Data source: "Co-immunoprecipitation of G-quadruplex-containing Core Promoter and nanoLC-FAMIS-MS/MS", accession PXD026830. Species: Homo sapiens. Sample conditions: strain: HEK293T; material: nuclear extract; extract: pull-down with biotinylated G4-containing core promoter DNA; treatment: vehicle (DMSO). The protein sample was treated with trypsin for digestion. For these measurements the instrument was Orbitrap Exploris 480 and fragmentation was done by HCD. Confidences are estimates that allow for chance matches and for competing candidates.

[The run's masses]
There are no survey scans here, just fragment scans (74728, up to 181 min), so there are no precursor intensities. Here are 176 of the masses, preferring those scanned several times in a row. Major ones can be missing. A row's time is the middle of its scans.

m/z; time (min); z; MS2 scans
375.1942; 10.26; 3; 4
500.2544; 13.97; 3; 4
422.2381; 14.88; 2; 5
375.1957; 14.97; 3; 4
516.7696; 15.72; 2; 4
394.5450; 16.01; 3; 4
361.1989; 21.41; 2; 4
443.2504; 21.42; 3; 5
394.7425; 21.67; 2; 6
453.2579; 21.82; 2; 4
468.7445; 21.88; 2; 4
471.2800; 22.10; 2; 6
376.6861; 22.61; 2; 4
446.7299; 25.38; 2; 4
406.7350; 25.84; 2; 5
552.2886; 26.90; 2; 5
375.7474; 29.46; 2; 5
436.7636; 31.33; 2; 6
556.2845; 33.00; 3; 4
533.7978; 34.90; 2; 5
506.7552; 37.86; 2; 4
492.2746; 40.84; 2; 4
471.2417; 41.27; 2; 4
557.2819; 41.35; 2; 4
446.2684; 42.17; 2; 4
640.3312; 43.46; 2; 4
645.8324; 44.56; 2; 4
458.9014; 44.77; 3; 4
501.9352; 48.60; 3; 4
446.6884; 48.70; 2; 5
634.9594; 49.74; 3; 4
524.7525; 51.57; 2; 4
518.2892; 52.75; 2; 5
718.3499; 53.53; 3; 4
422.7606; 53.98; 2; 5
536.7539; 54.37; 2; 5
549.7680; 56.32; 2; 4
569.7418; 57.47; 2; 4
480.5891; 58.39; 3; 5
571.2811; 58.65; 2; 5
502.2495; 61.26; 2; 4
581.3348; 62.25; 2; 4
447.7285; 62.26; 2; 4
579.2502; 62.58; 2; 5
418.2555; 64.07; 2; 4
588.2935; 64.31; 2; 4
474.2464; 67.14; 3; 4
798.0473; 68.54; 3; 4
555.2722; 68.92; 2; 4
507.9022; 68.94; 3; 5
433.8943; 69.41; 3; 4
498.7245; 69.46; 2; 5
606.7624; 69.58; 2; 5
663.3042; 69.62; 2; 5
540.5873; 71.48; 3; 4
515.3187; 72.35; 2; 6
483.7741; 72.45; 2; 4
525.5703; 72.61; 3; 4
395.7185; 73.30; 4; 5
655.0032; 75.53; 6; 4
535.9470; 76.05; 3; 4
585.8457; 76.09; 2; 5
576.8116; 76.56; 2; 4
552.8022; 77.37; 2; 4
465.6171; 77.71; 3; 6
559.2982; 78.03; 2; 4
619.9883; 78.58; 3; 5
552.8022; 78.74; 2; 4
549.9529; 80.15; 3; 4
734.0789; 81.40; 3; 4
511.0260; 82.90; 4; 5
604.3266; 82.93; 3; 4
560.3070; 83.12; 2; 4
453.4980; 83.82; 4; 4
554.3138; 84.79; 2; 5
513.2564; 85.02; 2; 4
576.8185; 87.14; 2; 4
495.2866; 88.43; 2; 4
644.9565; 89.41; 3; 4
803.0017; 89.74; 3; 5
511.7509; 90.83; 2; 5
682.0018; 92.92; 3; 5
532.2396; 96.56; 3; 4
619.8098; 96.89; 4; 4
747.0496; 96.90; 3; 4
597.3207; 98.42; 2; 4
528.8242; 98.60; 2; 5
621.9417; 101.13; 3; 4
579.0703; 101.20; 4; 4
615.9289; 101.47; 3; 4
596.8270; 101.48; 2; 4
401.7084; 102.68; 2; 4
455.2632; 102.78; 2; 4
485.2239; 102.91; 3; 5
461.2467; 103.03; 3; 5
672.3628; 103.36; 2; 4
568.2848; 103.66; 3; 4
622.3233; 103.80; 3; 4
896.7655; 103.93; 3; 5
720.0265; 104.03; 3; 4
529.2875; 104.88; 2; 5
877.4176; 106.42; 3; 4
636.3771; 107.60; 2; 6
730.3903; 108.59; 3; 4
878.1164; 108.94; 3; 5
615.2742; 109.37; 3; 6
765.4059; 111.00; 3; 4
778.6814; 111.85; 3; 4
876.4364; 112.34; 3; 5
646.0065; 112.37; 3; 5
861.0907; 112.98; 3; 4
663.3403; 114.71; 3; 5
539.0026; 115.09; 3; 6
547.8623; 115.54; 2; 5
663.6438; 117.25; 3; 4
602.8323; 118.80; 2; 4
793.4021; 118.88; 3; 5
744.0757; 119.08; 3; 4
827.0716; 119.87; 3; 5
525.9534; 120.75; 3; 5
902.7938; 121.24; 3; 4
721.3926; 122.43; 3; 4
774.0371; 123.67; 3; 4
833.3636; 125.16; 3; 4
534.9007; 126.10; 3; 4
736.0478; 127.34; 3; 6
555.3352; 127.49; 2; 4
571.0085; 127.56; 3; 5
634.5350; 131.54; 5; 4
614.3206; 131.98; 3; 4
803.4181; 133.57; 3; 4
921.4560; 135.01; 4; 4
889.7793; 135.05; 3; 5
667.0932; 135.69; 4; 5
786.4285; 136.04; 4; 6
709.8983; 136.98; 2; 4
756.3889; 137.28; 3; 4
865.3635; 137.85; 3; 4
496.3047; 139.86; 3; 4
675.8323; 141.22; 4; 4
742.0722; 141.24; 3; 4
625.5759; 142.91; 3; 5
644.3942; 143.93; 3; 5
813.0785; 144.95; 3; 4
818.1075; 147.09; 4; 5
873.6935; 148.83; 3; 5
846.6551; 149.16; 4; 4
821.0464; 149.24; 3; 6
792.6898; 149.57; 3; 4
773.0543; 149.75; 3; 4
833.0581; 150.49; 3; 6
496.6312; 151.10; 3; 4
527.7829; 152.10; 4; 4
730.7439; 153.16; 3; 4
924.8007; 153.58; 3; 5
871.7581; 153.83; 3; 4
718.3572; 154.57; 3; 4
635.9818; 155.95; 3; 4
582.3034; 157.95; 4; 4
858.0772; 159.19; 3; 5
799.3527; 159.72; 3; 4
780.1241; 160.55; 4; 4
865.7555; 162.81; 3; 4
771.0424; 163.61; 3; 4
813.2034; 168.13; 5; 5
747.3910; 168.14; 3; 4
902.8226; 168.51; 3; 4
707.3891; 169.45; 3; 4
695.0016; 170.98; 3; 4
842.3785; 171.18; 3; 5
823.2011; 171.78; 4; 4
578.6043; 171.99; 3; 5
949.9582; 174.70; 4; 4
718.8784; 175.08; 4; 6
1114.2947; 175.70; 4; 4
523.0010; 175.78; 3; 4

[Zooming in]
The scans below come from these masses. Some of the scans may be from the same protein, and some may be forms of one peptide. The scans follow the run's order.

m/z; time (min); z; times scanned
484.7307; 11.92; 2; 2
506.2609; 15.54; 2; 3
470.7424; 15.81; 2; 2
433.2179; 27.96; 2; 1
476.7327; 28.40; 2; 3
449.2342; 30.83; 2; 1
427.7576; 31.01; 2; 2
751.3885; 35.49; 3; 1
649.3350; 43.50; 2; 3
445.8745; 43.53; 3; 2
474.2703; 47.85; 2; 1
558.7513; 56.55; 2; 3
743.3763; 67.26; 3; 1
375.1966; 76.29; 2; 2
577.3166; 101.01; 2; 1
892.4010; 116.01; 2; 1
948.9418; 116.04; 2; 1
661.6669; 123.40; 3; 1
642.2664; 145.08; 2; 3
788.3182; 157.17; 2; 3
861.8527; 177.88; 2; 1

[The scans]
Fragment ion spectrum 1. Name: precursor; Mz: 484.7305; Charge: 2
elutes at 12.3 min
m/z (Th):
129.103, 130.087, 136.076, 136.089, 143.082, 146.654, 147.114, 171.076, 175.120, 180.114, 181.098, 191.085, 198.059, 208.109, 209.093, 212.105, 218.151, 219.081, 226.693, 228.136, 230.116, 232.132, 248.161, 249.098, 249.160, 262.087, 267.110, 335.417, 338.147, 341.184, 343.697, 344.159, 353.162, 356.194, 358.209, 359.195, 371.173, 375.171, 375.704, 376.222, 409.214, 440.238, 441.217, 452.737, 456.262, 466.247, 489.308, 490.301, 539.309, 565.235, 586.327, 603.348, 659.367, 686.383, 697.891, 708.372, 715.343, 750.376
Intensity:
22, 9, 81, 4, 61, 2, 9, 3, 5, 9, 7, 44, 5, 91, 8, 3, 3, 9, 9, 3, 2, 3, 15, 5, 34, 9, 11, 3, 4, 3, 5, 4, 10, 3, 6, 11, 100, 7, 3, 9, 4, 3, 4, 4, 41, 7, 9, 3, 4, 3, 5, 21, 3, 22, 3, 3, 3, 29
Best match: SMM(+15.99)NLQTK (secure, 99%)
Peak annotations: 129.103 = y1-H2O, 130.087 = y1-NH3, 147.114 = y1, 191.085 = a2, 219.081 = b2, 248.161 = y2, 356.194 = int NLQ, 358.209 = y3-H2O, 359.195 = y3-NH3, 375.171 = int M(+15.99)NL, 376.222 = y3, 441.217 = y7(2+), 452.737 = precursor-CH4SO(2+), 489.308 = y4, 586.327 = y5-NH3, 603.348 = y5, 686.383 = y6-CH4SO, 750.376 = y6

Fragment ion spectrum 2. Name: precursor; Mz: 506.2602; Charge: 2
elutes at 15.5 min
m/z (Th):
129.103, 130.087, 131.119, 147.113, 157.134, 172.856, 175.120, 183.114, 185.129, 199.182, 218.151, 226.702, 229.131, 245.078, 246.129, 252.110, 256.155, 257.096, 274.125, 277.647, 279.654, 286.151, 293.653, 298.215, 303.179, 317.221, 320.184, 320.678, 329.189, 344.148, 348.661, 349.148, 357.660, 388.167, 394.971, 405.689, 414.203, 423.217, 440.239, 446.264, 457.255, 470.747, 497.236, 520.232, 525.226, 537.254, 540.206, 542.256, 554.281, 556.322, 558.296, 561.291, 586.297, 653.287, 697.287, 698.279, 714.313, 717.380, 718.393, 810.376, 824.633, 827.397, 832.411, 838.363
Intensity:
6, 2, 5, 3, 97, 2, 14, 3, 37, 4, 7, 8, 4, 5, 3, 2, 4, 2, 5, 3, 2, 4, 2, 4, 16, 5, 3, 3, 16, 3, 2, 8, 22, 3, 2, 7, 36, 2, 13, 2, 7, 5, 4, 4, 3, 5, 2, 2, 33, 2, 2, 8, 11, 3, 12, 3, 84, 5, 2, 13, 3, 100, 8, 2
Best match: AILC(+57.02)NHQR (secure, 99%)
Peak annotations: 157.134 = a2, 175.120 = y1, 185.129 = b2, 246.129 = int LC(+57.02)-CO, 252.110 = int NH, 274.125 = int LC(+57.02), 277.647 = y4(2+), 286.151 = y2-NH3, 298.215 = b3, 303.179 = y2, 349.148 = y5-NH3(2+), 357.660 = y5(2+), 388.167 = int LC(+57.02)N, 405.689 = y6-NH3(2+), 414.203 = y6(2+), 440.239 = y3, 470.747 = y7(2+), 525.226 = int LC(+57.02)NH, 537.254 = y4-NH3, 554.281 = y4, 697.287 = y5-NH3, 714.313 = y5, 810.376 = y6-NH3, 827.397 = y6

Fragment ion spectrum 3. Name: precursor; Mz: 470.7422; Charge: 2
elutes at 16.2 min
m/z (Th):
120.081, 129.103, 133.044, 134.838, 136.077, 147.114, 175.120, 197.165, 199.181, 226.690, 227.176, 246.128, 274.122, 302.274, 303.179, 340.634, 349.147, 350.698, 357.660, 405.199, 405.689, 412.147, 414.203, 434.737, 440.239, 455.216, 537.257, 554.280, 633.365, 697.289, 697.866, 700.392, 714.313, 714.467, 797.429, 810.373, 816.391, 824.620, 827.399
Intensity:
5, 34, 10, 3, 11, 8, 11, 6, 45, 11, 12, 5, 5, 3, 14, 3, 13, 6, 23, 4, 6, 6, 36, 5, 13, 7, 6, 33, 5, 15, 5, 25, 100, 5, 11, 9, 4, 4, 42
Compared with scan 2, this peptide measures about 71.04 Da lighter. The peaks in common include that scan's y1, y2, y3, y4, y5, y5(2+), y6 and y6(2+). Moved by the same mass: scan 2's b3 to 227.176 (b2 here).
Best match: ILC(+57.02)NHQR (secure, 99%)
Peak annotations: 133.044 = imm. C(cam), 175.120 = y1, 199.181 = a2, 227.176 = b2, 246.128 = int LC(+57.02)-CO, 274.122 = int LC(+57.02), 303.179 = y2, 349.147 = y5-NH3(2+), 357.660 = y5(2+), 405.689 = y6-NH3(2+), 414.203 = y6(2+), 440.239 = y3, 537.257 = y4-NH3, 554.280 = y4, 697.289 = y5-NH3, 714.313 = y5, 810.373 = y6-NH3, 827.399 = y6

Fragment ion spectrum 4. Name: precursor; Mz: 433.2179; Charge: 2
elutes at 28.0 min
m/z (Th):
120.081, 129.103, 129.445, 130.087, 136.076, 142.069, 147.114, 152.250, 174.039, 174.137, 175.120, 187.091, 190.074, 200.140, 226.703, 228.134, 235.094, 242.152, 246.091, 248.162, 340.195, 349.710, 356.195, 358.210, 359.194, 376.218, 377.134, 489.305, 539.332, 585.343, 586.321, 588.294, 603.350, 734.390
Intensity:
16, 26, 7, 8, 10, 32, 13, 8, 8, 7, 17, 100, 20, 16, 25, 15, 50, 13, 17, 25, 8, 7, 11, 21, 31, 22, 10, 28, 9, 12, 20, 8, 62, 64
Relative to scan 1, this peptide measures about 103.03 Da lighter. The peaks in common include scan 1's y1, y2, y3, y4 and y5.
Best match: MMNLQTK (secure, 99%)
Peak annotations: 129.103 = y1-H2O, 130.087 = y1-NH3, 147.114 = y1, 200.140 = int NL-CO, 228.134 = int NL, 235.094 = a2, 242.152 = int LQ, 246.091 = int MN, 248.162 = y2, 356.195 = int NLQ, 358.210 = y3-H2O, 359.194 = y3-NH3, 376.218 = y3, 377.134 = b3, 489.305 = y4, 585.343 = y5-H2O, 586.321 = y5-NH3, 603.350 = y5, 734.390 = y6

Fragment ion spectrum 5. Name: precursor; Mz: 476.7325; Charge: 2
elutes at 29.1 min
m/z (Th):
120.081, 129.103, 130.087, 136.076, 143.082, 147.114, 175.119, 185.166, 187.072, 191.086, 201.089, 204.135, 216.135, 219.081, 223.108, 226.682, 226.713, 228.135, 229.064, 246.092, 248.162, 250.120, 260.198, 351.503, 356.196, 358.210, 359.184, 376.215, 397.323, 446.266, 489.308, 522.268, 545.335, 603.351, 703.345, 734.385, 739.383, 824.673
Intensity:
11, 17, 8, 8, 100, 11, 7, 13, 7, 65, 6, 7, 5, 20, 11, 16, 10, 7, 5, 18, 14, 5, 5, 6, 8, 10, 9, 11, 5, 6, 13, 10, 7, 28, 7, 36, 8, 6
Relative to scan 1, this peptide measures about 16.00 Da lighter. Recurring here: that scan's b2, y1, y2, y4 and y5. Shifted by that mass: scan 1's y6 to 734.385.
Best match: SMMNLQTK (secure, 99%)
Peak annotations: 129.103 = y1-H2O, 130.087 = y1-NH3, 147.114 = y1, 191.086 = a2, 219.081 = b2, 228.135 = int NL, 246.092 = int MN, 248.162 = y2, 356.196 = int NLQ, 358.210 = y3-H2O, 359.184 = y6-NH3(2+), 489.308 = y4, 603.351 = y5, 734.385 = y6

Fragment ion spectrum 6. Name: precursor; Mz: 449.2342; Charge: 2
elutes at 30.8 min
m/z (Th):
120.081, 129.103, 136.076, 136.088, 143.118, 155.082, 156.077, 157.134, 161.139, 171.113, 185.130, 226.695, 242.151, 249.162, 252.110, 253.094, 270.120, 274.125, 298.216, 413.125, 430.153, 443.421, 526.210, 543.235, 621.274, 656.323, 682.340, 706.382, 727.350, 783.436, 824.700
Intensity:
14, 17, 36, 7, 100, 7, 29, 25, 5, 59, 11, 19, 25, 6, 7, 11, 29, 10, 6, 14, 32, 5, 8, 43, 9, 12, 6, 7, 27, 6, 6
Best match: AVAILC(+57.02)NH (secure, 99%)
Peak annotations: 143.118 = a2, 156.077 = y1, 157.134 = int AI-CO, 171.113 = b2, 185.130 = int AI, 242.151 = b3, 252.110 = y2-H2O, 253.094 = y2-NH3, 270.120 = y2, 274.125 = int LC(+57.02), 298.216 = int AIL, 413.125 = y3-NH3, 430.153 = y3, 526.210 = y4-NH3, 543.235 = y4, 656.323 = y5, 727.350 = y6

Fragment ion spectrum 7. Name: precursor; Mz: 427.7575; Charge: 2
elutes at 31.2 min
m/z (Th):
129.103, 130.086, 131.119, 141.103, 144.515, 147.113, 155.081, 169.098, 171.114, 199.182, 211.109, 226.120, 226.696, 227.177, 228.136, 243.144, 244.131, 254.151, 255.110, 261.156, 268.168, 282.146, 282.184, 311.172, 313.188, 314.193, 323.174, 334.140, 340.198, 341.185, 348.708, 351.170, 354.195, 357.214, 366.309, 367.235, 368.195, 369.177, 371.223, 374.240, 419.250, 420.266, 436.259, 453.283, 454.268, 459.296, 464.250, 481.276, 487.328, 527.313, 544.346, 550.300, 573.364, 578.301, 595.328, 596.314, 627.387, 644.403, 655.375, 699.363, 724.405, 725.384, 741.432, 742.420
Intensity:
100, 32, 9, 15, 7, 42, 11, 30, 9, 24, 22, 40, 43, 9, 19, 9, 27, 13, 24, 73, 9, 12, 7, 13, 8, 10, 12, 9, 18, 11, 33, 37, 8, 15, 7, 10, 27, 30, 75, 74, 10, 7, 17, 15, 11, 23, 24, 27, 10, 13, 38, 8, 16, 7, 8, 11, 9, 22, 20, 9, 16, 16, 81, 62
Best match: LNT(-18.01)GILNK (probable, 90%)
Peak annotations: 129.103 = y1-H2O, 130.086 = y1-NH3, 147.113 = y1, 171.114 = int GI, 199.182 = int IL-CO, 211.109 = b2-NH3, 227.177 = int IL, 228.136 = b2, 243.144 = y2-H2O, 244.131 = y2-NH3, 254.151 = int T(-18.01)GI, 255.110 = int NT(-18.01)G, 261.156 = y2, 311.172 = b3, 314.193 = y6(2+), 340.198 = a4, 351.170 = b4-NH3, 357.214 = y3-NH3, 367.235 = int T(-18.01)GIL, 368.195 = b4, 371.223 = y7(2+), 374.240 = y3, 419.250 = precursor-NH3(2+), 453.283 = a5, 464.250 = b5-NH3, 481.276 = b5, 487.328 = y4, 527.313 = y5-NH3, 544.346 = y5, 627.387 = y6, 724.405 = y7-NH3, 741.432 = y7

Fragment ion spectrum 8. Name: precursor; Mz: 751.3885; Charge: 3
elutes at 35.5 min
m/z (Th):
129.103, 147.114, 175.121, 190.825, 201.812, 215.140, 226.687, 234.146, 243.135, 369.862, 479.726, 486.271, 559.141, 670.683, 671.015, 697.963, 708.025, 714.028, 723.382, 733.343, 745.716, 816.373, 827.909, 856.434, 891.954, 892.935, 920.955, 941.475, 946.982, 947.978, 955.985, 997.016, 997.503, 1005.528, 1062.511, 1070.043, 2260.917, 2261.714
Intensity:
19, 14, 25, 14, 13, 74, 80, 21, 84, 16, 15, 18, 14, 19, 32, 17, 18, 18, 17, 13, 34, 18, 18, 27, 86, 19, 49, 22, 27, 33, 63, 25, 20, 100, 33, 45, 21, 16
Best match: LEVQATDREENKQIALGTSK plus a sodium ion in place of a proton (+21.982 Da), site not determined (uncertain, 40%)
Peak annotations: 129.103 = y1-H2O, 147.114 = y1, 215.140 = a2, 234.146 = y2, 243.135 = b2, 670.683 = y18(3+), 671.015 = y18(3+) M+1, 745.716 = precursor-NH3(3+), 856.434 = y15(2+), 891.954 = y16(2+), 946.982 = y17-H2O(2+), 955.985 = y17(2+), 997.016 = y18-NH3(2+), 1005.528 = y18(2+), 1070.043 = y19(2+)

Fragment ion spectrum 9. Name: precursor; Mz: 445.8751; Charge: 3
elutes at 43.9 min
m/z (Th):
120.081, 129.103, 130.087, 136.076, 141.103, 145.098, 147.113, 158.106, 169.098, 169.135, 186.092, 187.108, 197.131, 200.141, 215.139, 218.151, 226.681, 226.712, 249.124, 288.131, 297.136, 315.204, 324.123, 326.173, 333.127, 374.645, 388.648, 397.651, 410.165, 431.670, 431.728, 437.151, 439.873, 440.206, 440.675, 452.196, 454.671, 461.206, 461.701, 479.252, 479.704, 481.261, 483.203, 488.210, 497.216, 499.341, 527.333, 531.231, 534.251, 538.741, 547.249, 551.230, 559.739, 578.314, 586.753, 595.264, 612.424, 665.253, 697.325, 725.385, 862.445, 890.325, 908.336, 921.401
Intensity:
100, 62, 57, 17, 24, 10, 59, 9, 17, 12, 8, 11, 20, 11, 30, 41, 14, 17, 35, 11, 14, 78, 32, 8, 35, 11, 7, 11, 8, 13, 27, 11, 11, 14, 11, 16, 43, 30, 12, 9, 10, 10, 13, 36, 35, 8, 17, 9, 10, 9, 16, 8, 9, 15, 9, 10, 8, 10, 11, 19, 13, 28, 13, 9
Best match: ELTAPDENIPAK, carrying a calcium ion in place of two protons (+37.947 Da) at an undetermined site (probable, 90%)
Peak annotations: 129.103 = y1-H2O, 130.087 = y1-NH3, 147.113 = y1, 158.106 = y3(2+), 200.141 = y2-H2O, 215.139 = a2, 218.151 = y2, 315.204 = y3, 326.173 = b3-H2O, 439.873 = precursor-H2O(3+), 440.206 = precursor-NH3(3+), 452.196 = y8-H2O(2+), 461.206 = y8(2+), 488.210 = y9-NH3(2+), 538.741 = y10-NH3(2+), 547.249 = y10(2+), 665.253 = b6, 890.325 = b8-H2O, 908.336 = b8, 921.401 = y8

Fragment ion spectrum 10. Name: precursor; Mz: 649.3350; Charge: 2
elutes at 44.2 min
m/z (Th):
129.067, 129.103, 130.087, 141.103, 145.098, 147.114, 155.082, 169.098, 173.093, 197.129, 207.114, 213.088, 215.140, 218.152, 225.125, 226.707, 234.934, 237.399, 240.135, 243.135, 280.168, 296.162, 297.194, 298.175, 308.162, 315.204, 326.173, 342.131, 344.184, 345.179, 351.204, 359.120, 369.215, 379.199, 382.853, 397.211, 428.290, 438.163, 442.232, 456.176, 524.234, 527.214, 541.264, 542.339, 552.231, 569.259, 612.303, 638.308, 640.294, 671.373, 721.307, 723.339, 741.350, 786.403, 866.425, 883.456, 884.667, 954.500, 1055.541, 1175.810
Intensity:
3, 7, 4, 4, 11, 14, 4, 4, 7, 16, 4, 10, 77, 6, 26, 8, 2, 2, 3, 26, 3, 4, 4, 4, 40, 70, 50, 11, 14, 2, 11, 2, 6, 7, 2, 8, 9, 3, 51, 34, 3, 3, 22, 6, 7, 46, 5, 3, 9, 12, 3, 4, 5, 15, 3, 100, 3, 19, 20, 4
Relative to scan 9, this peptide measures about 37.95 Da lighter. Recurring here: that scan's y1, y2 and y3. Shifted by that mass, divided by the ion's charge: that scan's y8 to 883.456, y8(2+) to 442.232.
Best match: ELTAPDENIPAK (secure, 99%)
Peak annotations: 129.103 = y1-H2O, 130.087 = y1-NH3, 141.103 = int AP-CO, 145.098 = int TA-CO, 147.114 = y1, 155.082 = int TA-H2O, 169.098 = int AP, 173.093 = int TA, 213.088 = int PD, 215.140 = a2, 218.152 = y2, 225.125 = b2-H2O, 243.135 = b2, 297.194 = y3-H2O, 298.175 = y3-NH3, 315.204 = y3, 326.173 = b3-H2O, 342.131 = int PDE, 344.184 = b3, 359.120 = int DEN, 397.211 = b4-H2O, 428.290 = y4, 442.232 = y8(2+), 456.176 = int PDEN, 569.259 = int PDENI, 671.373 = y6, 786.403 = y7, 866.425 = y8-NH3, 883.456 = y8, 954.500 = y9, 1055.541 = y10

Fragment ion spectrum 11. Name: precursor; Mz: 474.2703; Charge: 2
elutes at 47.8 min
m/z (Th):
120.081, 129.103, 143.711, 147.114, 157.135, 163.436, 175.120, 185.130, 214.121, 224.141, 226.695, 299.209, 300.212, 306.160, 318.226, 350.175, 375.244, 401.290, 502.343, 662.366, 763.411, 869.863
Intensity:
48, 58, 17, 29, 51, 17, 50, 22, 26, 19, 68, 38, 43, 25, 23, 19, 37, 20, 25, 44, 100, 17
Best match: ALTC(+57.02)TLLR (secure, 99%)
Peak annotations: 157.135 = a2, 175.120 = y1, 185.130 = b2, 401.290 = y3, 502.343 = y4, 662.366 = y5, 763.411 = y6

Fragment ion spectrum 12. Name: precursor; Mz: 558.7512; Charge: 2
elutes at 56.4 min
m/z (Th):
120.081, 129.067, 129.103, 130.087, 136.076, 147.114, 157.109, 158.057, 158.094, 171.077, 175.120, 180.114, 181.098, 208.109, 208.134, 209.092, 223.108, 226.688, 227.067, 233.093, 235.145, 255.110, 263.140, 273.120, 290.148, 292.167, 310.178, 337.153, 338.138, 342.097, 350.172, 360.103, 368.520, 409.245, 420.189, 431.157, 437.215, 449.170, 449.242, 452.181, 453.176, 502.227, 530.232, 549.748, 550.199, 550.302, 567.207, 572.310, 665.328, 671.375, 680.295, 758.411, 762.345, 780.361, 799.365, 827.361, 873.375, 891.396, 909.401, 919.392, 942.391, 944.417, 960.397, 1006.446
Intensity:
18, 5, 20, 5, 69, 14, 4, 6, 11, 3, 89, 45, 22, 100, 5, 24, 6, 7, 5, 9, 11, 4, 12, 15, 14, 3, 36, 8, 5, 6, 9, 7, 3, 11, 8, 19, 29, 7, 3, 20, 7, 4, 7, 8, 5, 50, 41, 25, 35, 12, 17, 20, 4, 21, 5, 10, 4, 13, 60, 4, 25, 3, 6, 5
Best match: unknown

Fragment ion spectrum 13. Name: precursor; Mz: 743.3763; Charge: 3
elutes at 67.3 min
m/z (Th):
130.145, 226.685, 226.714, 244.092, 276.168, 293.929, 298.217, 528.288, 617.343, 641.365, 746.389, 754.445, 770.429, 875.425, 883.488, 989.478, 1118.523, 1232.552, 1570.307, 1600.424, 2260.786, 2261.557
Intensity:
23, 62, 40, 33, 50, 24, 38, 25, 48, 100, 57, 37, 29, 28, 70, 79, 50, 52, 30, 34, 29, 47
Best match: NKDVAIIELNENEENQVTR (secure, 99%)
Peak annotations: 276.168 = y2, 528.288 = b5, 617.343 = y5, 641.365 = b6, 746.389 = y6, 754.445 = b7, 875.425 = y7, 883.488 = b8, 989.478 = y8, 1118.523 = y9, 1232.552 = y10

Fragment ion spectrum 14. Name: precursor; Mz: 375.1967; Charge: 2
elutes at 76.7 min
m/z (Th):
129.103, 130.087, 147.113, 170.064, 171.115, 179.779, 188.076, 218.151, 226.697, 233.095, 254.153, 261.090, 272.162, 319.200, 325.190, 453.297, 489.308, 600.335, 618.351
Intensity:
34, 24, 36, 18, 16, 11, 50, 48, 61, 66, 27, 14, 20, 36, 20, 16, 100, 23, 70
Best match: MEGLTAK (secure, 99%)
Peak annotations: 129.103 = y1-H2O, 130.087 = y1-NH3, 147.113 = y1, 171.115 = int GL, 218.151 = y2, 233.095 = a2, 254.153 = int GLT-H2O, 261.090 = b2, 272.162 = int GLT, 319.200 = y3, 489.308 = y5, 600.335 = y6-H2O, 618.351 = y6

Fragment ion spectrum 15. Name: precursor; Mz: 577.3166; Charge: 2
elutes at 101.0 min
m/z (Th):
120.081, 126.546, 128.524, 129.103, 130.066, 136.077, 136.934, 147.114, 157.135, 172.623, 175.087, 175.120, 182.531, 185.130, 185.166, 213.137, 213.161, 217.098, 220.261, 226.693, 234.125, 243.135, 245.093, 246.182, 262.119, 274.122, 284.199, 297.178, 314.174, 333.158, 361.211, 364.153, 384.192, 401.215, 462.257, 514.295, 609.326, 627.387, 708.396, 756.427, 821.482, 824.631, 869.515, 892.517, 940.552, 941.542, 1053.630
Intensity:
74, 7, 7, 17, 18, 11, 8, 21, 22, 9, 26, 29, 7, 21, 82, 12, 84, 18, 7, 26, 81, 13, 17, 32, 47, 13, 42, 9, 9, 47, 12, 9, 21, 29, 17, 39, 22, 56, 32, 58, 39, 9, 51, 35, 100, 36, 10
Best match: NFAIVFTDVK (secure, 99%)
Peak annotations: 120.081 = imm. F, 129.103 = y1-H2O, 147.114 = y1, 234.125 = a2, 245.093 = b2-NH3, 246.182 = y2, 262.119 = b2, 284.199 = int AIV, 333.158 = b3, 361.211 = y3, 364.153 = int FTD, 462.257 = y4, 609.326 = y5, 708.396 = y6, 821.482 = y7, 892.517 = y8

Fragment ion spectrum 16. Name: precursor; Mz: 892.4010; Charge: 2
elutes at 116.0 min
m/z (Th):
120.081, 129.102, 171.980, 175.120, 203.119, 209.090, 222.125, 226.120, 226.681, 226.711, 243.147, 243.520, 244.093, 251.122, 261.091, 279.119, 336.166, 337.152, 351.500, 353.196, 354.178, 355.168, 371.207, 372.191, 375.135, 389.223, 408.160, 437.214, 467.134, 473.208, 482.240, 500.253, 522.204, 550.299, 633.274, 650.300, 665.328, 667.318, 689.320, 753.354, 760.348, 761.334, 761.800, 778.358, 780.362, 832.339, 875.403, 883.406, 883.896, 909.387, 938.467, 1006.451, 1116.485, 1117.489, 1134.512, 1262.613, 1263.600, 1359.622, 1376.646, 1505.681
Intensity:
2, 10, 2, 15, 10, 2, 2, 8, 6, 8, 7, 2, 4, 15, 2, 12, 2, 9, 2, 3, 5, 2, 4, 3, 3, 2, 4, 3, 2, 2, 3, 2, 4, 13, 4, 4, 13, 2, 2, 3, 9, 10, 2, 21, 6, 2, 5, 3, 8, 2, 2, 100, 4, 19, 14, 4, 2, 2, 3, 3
Best match: FMENKQPEDDLFDR (secure, 99%)
Peak annotations: 120.081 = imm. F, 175.120 = y1, 226.120 = int QP, 243.147 = int NK, 244.093 = int EN, 251.122 = a2, 261.091 = int ME, 279.119 = b2, 354.178 = int ENK-H2O, 371.207 = int NKQ, 372.191 = int ENK, 375.135 = int MEN, 408.160 = b3, 437.214 = y3, 522.204 = b4, 550.299 = y4, 633.274 = b5-NH3, 650.300 = b5, 665.328 = y5, 753.354 = y12(2+), 760.348 = b6-H2O, 761.334 = b6-NH3, 778.358 = b6, 780.362 = y6, 875.403 = b7, 883.406 = precursor-H2O(2+), 883.896 = precursor-NH3(2+), 909.387 = y7, 1006.451 = y8, 1116.485 = y9-H2O, 1117.489 = y9-NH3, 1134.512 = y9, 1262.613 = y10, 1359.622 = y11-NH3, 1376.646 = y11, 1505.681 = y12

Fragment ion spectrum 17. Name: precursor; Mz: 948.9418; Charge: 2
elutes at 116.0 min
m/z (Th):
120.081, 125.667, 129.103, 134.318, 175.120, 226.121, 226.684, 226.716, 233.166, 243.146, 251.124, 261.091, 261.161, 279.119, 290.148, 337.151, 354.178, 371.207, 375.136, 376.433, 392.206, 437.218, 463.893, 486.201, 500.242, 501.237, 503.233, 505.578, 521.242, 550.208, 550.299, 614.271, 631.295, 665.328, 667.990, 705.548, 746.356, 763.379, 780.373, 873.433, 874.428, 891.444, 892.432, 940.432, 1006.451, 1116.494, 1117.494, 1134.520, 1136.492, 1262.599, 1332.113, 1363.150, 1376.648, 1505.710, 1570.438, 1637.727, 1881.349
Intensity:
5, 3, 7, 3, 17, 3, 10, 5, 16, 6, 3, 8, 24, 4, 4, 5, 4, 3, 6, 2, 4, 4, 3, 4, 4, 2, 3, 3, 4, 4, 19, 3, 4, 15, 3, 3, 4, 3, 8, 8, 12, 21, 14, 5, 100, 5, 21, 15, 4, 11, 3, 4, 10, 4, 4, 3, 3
Against scan 16, the neutral mass is about 113.08 Da heavier. Recurring here: scan 16's y3, y4, y5, y8, y9, y10, y11 and y12. Shifted by that mass: that scan's b2 to 392.206 (b3 here), b3 to 521.242 (b4 here), b5 to 763.379 (b6 here), b6 to 891.444 (b7 here).
Best match: LFMENKQPEDDLFDR (secure, 99%)
Peak annotations: 120.081 = imm. F, 175.120 = y1, 226.121 = int QP, 233.166 = a2, 243.146 = b2-H2O, 251.124 = int FM-CO, 261.091 = int ME, 261.161 = b2, 279.119 = int FM, 290.148 = y2, 371.207 = int NKQ, 375.136 = int MEN, 392.206 = b3, 437.218 = y3, 503.233 = b4-H2O, 521.242 = b4, 550.299 = y4, 665.328 = y5, 746.356 = b6-NH3, 763.379 = b6, 873.433 = b7-H2O, 874.428 = b7-NH3, 891.444 = b7, 940.432 = precursor-NH3(2+), 1006.451 = y8, 1116.494 = y9-H2O, 1117.494 = y9-NH3, 1134.520 = y9, 1262.599 = y10, 1376.648 = y11, 1505.710 = y12

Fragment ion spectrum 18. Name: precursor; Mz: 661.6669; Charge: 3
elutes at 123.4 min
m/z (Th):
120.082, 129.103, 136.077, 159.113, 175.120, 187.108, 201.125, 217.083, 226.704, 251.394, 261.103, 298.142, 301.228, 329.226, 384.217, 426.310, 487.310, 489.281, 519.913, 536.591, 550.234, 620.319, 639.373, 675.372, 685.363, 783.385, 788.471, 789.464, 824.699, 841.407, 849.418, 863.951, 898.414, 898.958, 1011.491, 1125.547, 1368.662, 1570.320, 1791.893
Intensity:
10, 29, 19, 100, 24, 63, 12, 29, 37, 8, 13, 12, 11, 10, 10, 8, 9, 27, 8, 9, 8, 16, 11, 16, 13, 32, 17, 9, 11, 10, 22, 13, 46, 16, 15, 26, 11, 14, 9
Best match: SVVSEIDKNIDYMSNLR (secure, 99%)
Peak annotations: 136.077 = imm. Y, 159.113 = a2, 175.120 = y1, 187.108 = b2, 217.083 = int SE, 489.281 = y4, 620.319 = y5, 783.385 = y6, 849.418 = y14(2+), 898.414 = y7, 898.958 = y15(2+), 1011.491 = y8, 1125.547 = y9, 1368.662 = y11

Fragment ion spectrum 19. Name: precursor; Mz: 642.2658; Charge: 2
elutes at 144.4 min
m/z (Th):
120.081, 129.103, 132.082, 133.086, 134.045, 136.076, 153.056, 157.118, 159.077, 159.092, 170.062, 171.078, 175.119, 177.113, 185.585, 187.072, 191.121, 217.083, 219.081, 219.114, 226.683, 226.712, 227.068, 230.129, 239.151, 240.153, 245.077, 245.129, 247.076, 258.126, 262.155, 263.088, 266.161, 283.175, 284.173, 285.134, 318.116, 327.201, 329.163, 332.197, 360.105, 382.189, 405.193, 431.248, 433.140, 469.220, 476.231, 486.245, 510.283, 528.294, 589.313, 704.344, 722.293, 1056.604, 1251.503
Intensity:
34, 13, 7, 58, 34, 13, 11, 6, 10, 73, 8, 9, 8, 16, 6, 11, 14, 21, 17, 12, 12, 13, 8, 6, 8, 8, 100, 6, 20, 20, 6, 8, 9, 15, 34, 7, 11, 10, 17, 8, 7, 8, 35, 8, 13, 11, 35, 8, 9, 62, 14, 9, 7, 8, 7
Best match: FAWAIDMADED (secure, 99%)
Peak annotations: 120.081 = imm. F, 134.045 = y1, 159.092 = imm. W, 191.121 = a2, 219.114 = b2, 245.077 = y2-H2O, 263.088 = y2, 318.116 = int DMA, 329.163 = int AWA, 360.105 = y3-H2O, 405.193 = b3, 433.140 = int DMAD, 476.231 = b4, 589.313 = b5, 704.344 = b6

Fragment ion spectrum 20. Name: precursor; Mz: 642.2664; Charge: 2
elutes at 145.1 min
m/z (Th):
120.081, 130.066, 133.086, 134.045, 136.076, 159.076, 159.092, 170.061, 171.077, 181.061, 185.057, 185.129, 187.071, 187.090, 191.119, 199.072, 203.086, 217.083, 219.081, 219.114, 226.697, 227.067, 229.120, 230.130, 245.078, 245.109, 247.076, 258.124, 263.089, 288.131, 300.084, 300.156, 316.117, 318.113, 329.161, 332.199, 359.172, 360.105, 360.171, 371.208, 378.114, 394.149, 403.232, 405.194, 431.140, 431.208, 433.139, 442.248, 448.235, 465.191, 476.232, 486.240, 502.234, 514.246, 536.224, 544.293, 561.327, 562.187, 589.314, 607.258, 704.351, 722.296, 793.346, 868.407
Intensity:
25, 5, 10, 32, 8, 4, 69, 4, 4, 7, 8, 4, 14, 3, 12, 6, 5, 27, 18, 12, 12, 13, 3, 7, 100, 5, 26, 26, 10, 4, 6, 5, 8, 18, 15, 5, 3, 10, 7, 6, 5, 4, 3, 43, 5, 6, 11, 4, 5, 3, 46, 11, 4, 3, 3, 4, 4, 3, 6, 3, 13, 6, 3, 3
The same precursor as scan 19. Recurring here: that scan's b2, b3, b4, b5, b6, y1 and y2.
Best match: FAWAIDMADED (secure, 99%)
Peak annotations: 120.081 = imm. F, 134.045 = y1, 159.076 = int AD-CO, 159.092 = imm. W, 185.129 = int AI, 187.071 = int AD, 191.119 = a2, 203.086 = int MA, 219.081 = int DM-CO, 219.114 = b2, 229.120 = int ID, 230.130 = int AW-CO, 245.078 = y2-H2O, 247.076 = int DM, 258.124 = int AW, 263.089 = y2, 300.156 = int AID, 316.117 = int ADE, 318.113 = int DMA, 329.161 = int AWA, 360.105 = y3-H2O, 371.208 = int WAI, 378.114 = y3, 405.194 = b3, 431.140 = y4-H2O, 433.139 = int DMAD, 442.248 = int AWAI, 448.235 = a4, 476.232 = b4, 486.240 = int WAID, 562.187 = y5-H2O, 589.314 = b5, 704.351 = b6

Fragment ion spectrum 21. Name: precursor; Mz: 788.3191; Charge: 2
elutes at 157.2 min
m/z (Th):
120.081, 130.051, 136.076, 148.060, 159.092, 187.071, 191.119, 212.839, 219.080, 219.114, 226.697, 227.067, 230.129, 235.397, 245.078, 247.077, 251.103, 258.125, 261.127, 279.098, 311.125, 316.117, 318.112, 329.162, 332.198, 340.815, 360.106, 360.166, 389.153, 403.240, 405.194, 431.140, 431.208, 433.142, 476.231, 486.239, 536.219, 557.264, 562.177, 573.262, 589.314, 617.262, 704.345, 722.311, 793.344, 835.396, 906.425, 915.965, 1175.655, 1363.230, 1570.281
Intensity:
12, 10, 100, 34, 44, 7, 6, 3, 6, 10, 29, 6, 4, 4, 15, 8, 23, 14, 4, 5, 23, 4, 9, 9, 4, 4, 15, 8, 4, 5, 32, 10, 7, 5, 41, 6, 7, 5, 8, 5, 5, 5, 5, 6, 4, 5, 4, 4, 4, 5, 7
Relative to scan 20, the neutral mass is about 292.11 Da heavier. Shared peaks include scan 20's b2, b3, b4, b5 and b6.
Best match: FAWAIDMADEDYE (secure, 99%)
Peak annotations: 120.081 = imm. F, 130.051 = y1-H2O, 136.076 = imm. Y, 148.060 = y1, 159.092 = imm. W, 187.071 = int AD, 191.119 = a2, 219.080 = int DM-CO, 219.114 = b2, 227.067 = int DE-H2O, 230.129 = int AW-CO, 245.078 = int DE, 247.077 = int DM, 251.103 = int DY-CO, 258.125 = int AW, 279.098 = int DY, 311.125 = y2, 316.117 = int ADE, 318.112 = int DMA, 329.162 = int AWA, 360.106 = int DED, 405.194 = b3, 431.140 = int ADED, 433.142 = int DMAD, 476.231 = b4, 486.239 = int WAID, 589.314 = b5, 704.345 = b6, 835.396 = b7, 906.425 = b8

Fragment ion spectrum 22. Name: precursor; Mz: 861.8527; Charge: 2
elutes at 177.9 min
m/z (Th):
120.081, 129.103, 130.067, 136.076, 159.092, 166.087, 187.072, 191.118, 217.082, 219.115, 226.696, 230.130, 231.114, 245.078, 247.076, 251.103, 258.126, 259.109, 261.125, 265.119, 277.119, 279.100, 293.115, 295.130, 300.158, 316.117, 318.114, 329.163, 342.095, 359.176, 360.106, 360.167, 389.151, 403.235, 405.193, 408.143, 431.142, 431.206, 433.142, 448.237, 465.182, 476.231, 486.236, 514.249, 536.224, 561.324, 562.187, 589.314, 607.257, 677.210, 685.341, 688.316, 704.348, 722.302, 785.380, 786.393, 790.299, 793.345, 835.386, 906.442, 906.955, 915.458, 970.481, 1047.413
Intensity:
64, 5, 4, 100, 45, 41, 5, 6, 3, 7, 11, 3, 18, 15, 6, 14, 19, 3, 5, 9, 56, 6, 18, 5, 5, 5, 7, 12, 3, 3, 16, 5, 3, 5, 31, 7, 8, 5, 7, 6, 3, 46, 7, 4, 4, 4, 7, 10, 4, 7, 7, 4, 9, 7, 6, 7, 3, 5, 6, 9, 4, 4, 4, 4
Relative to scan 21, this peptide measures about 147.07 Da heavier. Recurring here: that scan's b2, b3, b4, b5, b6 and b7. Moved by the same mass: scan 21's y1 to 295.130 (y2 here).
Best match: FAWAIDMADEDYEF (secure, 99%)
Peak annotations: 120.081 = imm. F, 136.076 = imm. Y, 159.092 = imm. W, 166.087 = y1, 187.072 = int AD, 191.118 = a2, 217.082 = int DE-CO, 219.115 = b2, 230.130 = int AW-CO, 245.078 = int DE, 247.076 = int DM, 251.103 = int DY-CO, 258.126 = int AW, 265.119 = int YE-CO, 277.119 = y2-H2O, 279.100 = int DY, 293.115 = int YE, 295.130 = y2, 300.158 = int AID, 316.117 = int ADE, 318.114 = int DMA, 329.163 = int AWA, 342.095 = int DED-H2O, 360.106 = int DED, 405.193 = b3, 408.143 = int EDY, 431.142 = int ADED, 433.142 = int DMAD, 448.237 = a4, 476.231 = b4, 486.236 = int WAID, 561.324 = a5, 589.314 = b5, 704.348 = b6, 835.386 = b7

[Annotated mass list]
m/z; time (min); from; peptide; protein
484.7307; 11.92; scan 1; SMM(+15.99)NLQTK; TOP1
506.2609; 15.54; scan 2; AILC(+57.02)NHQR; TOP1 (or a close relative)
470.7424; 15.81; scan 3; ILC(+57.02)NHQR; TOP1 (or a close relative)
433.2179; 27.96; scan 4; MMNLQTK; TOP1
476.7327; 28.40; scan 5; SMMNLQTK; TOP1
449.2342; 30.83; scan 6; AVAILC(+57.02)NH; TOP1
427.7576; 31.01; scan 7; LNT(-18.01)GILNK; TOP1
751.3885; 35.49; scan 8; LEVQATDREENKQIALGTSK plus a sodium ion in place of a proton (+21.982 Da), site not determined (only a guess); TOP1, if the peptide is right
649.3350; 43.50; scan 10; ELTAPDENIPAK; TOP1
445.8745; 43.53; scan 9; ELTAPDENIPAK + a calcium ion in place of two protons (+37.947 Da) (site open); TOP1
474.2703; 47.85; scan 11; ALTC(+57.02)TLLR; METTL16
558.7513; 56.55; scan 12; no label; -
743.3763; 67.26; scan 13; NKDVAIIELNENEENQVTR; BAZ2B
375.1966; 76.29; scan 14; MEGLTAK; TOP1
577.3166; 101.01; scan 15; NFAIVFTDVK; SAP18
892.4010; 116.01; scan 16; FMENKQPEDDLFDR; TOP1
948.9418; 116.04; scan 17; LFMENKQPEDDLFDR; TOP1
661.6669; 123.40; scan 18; SVVSEIDKNIDYMSNLR; BAZ2B
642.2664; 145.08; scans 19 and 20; FAWAIDMADED; TOP1
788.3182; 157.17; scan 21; FAWAIDMADEDYE; TOP1
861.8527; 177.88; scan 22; FAWAIDMADEDYEF; TOP1

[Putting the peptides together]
- Scans 1, 2, 3, 4, 5, 6, 7, 9, 10, 14, 16, 17, 19, 20, 21 and 22: 13 peptides of DNA topoisomerase 1 (TOP1, P11387). These scans cover residues 553-575, 581-587, 604-615, 625-634, 643-650 and 752-765 of its 765 residues. 2 of the peptides could also come from a close relative. Scan 8 may belong here too.
- Scans 13 and 18: 2 peptides of Bromodomain adjacent to zinc finger domain protein 2B (BAZ2B, Q9UIF8). These scans cover residues 1226-1242 and 1762-1780 of its 2168 residues.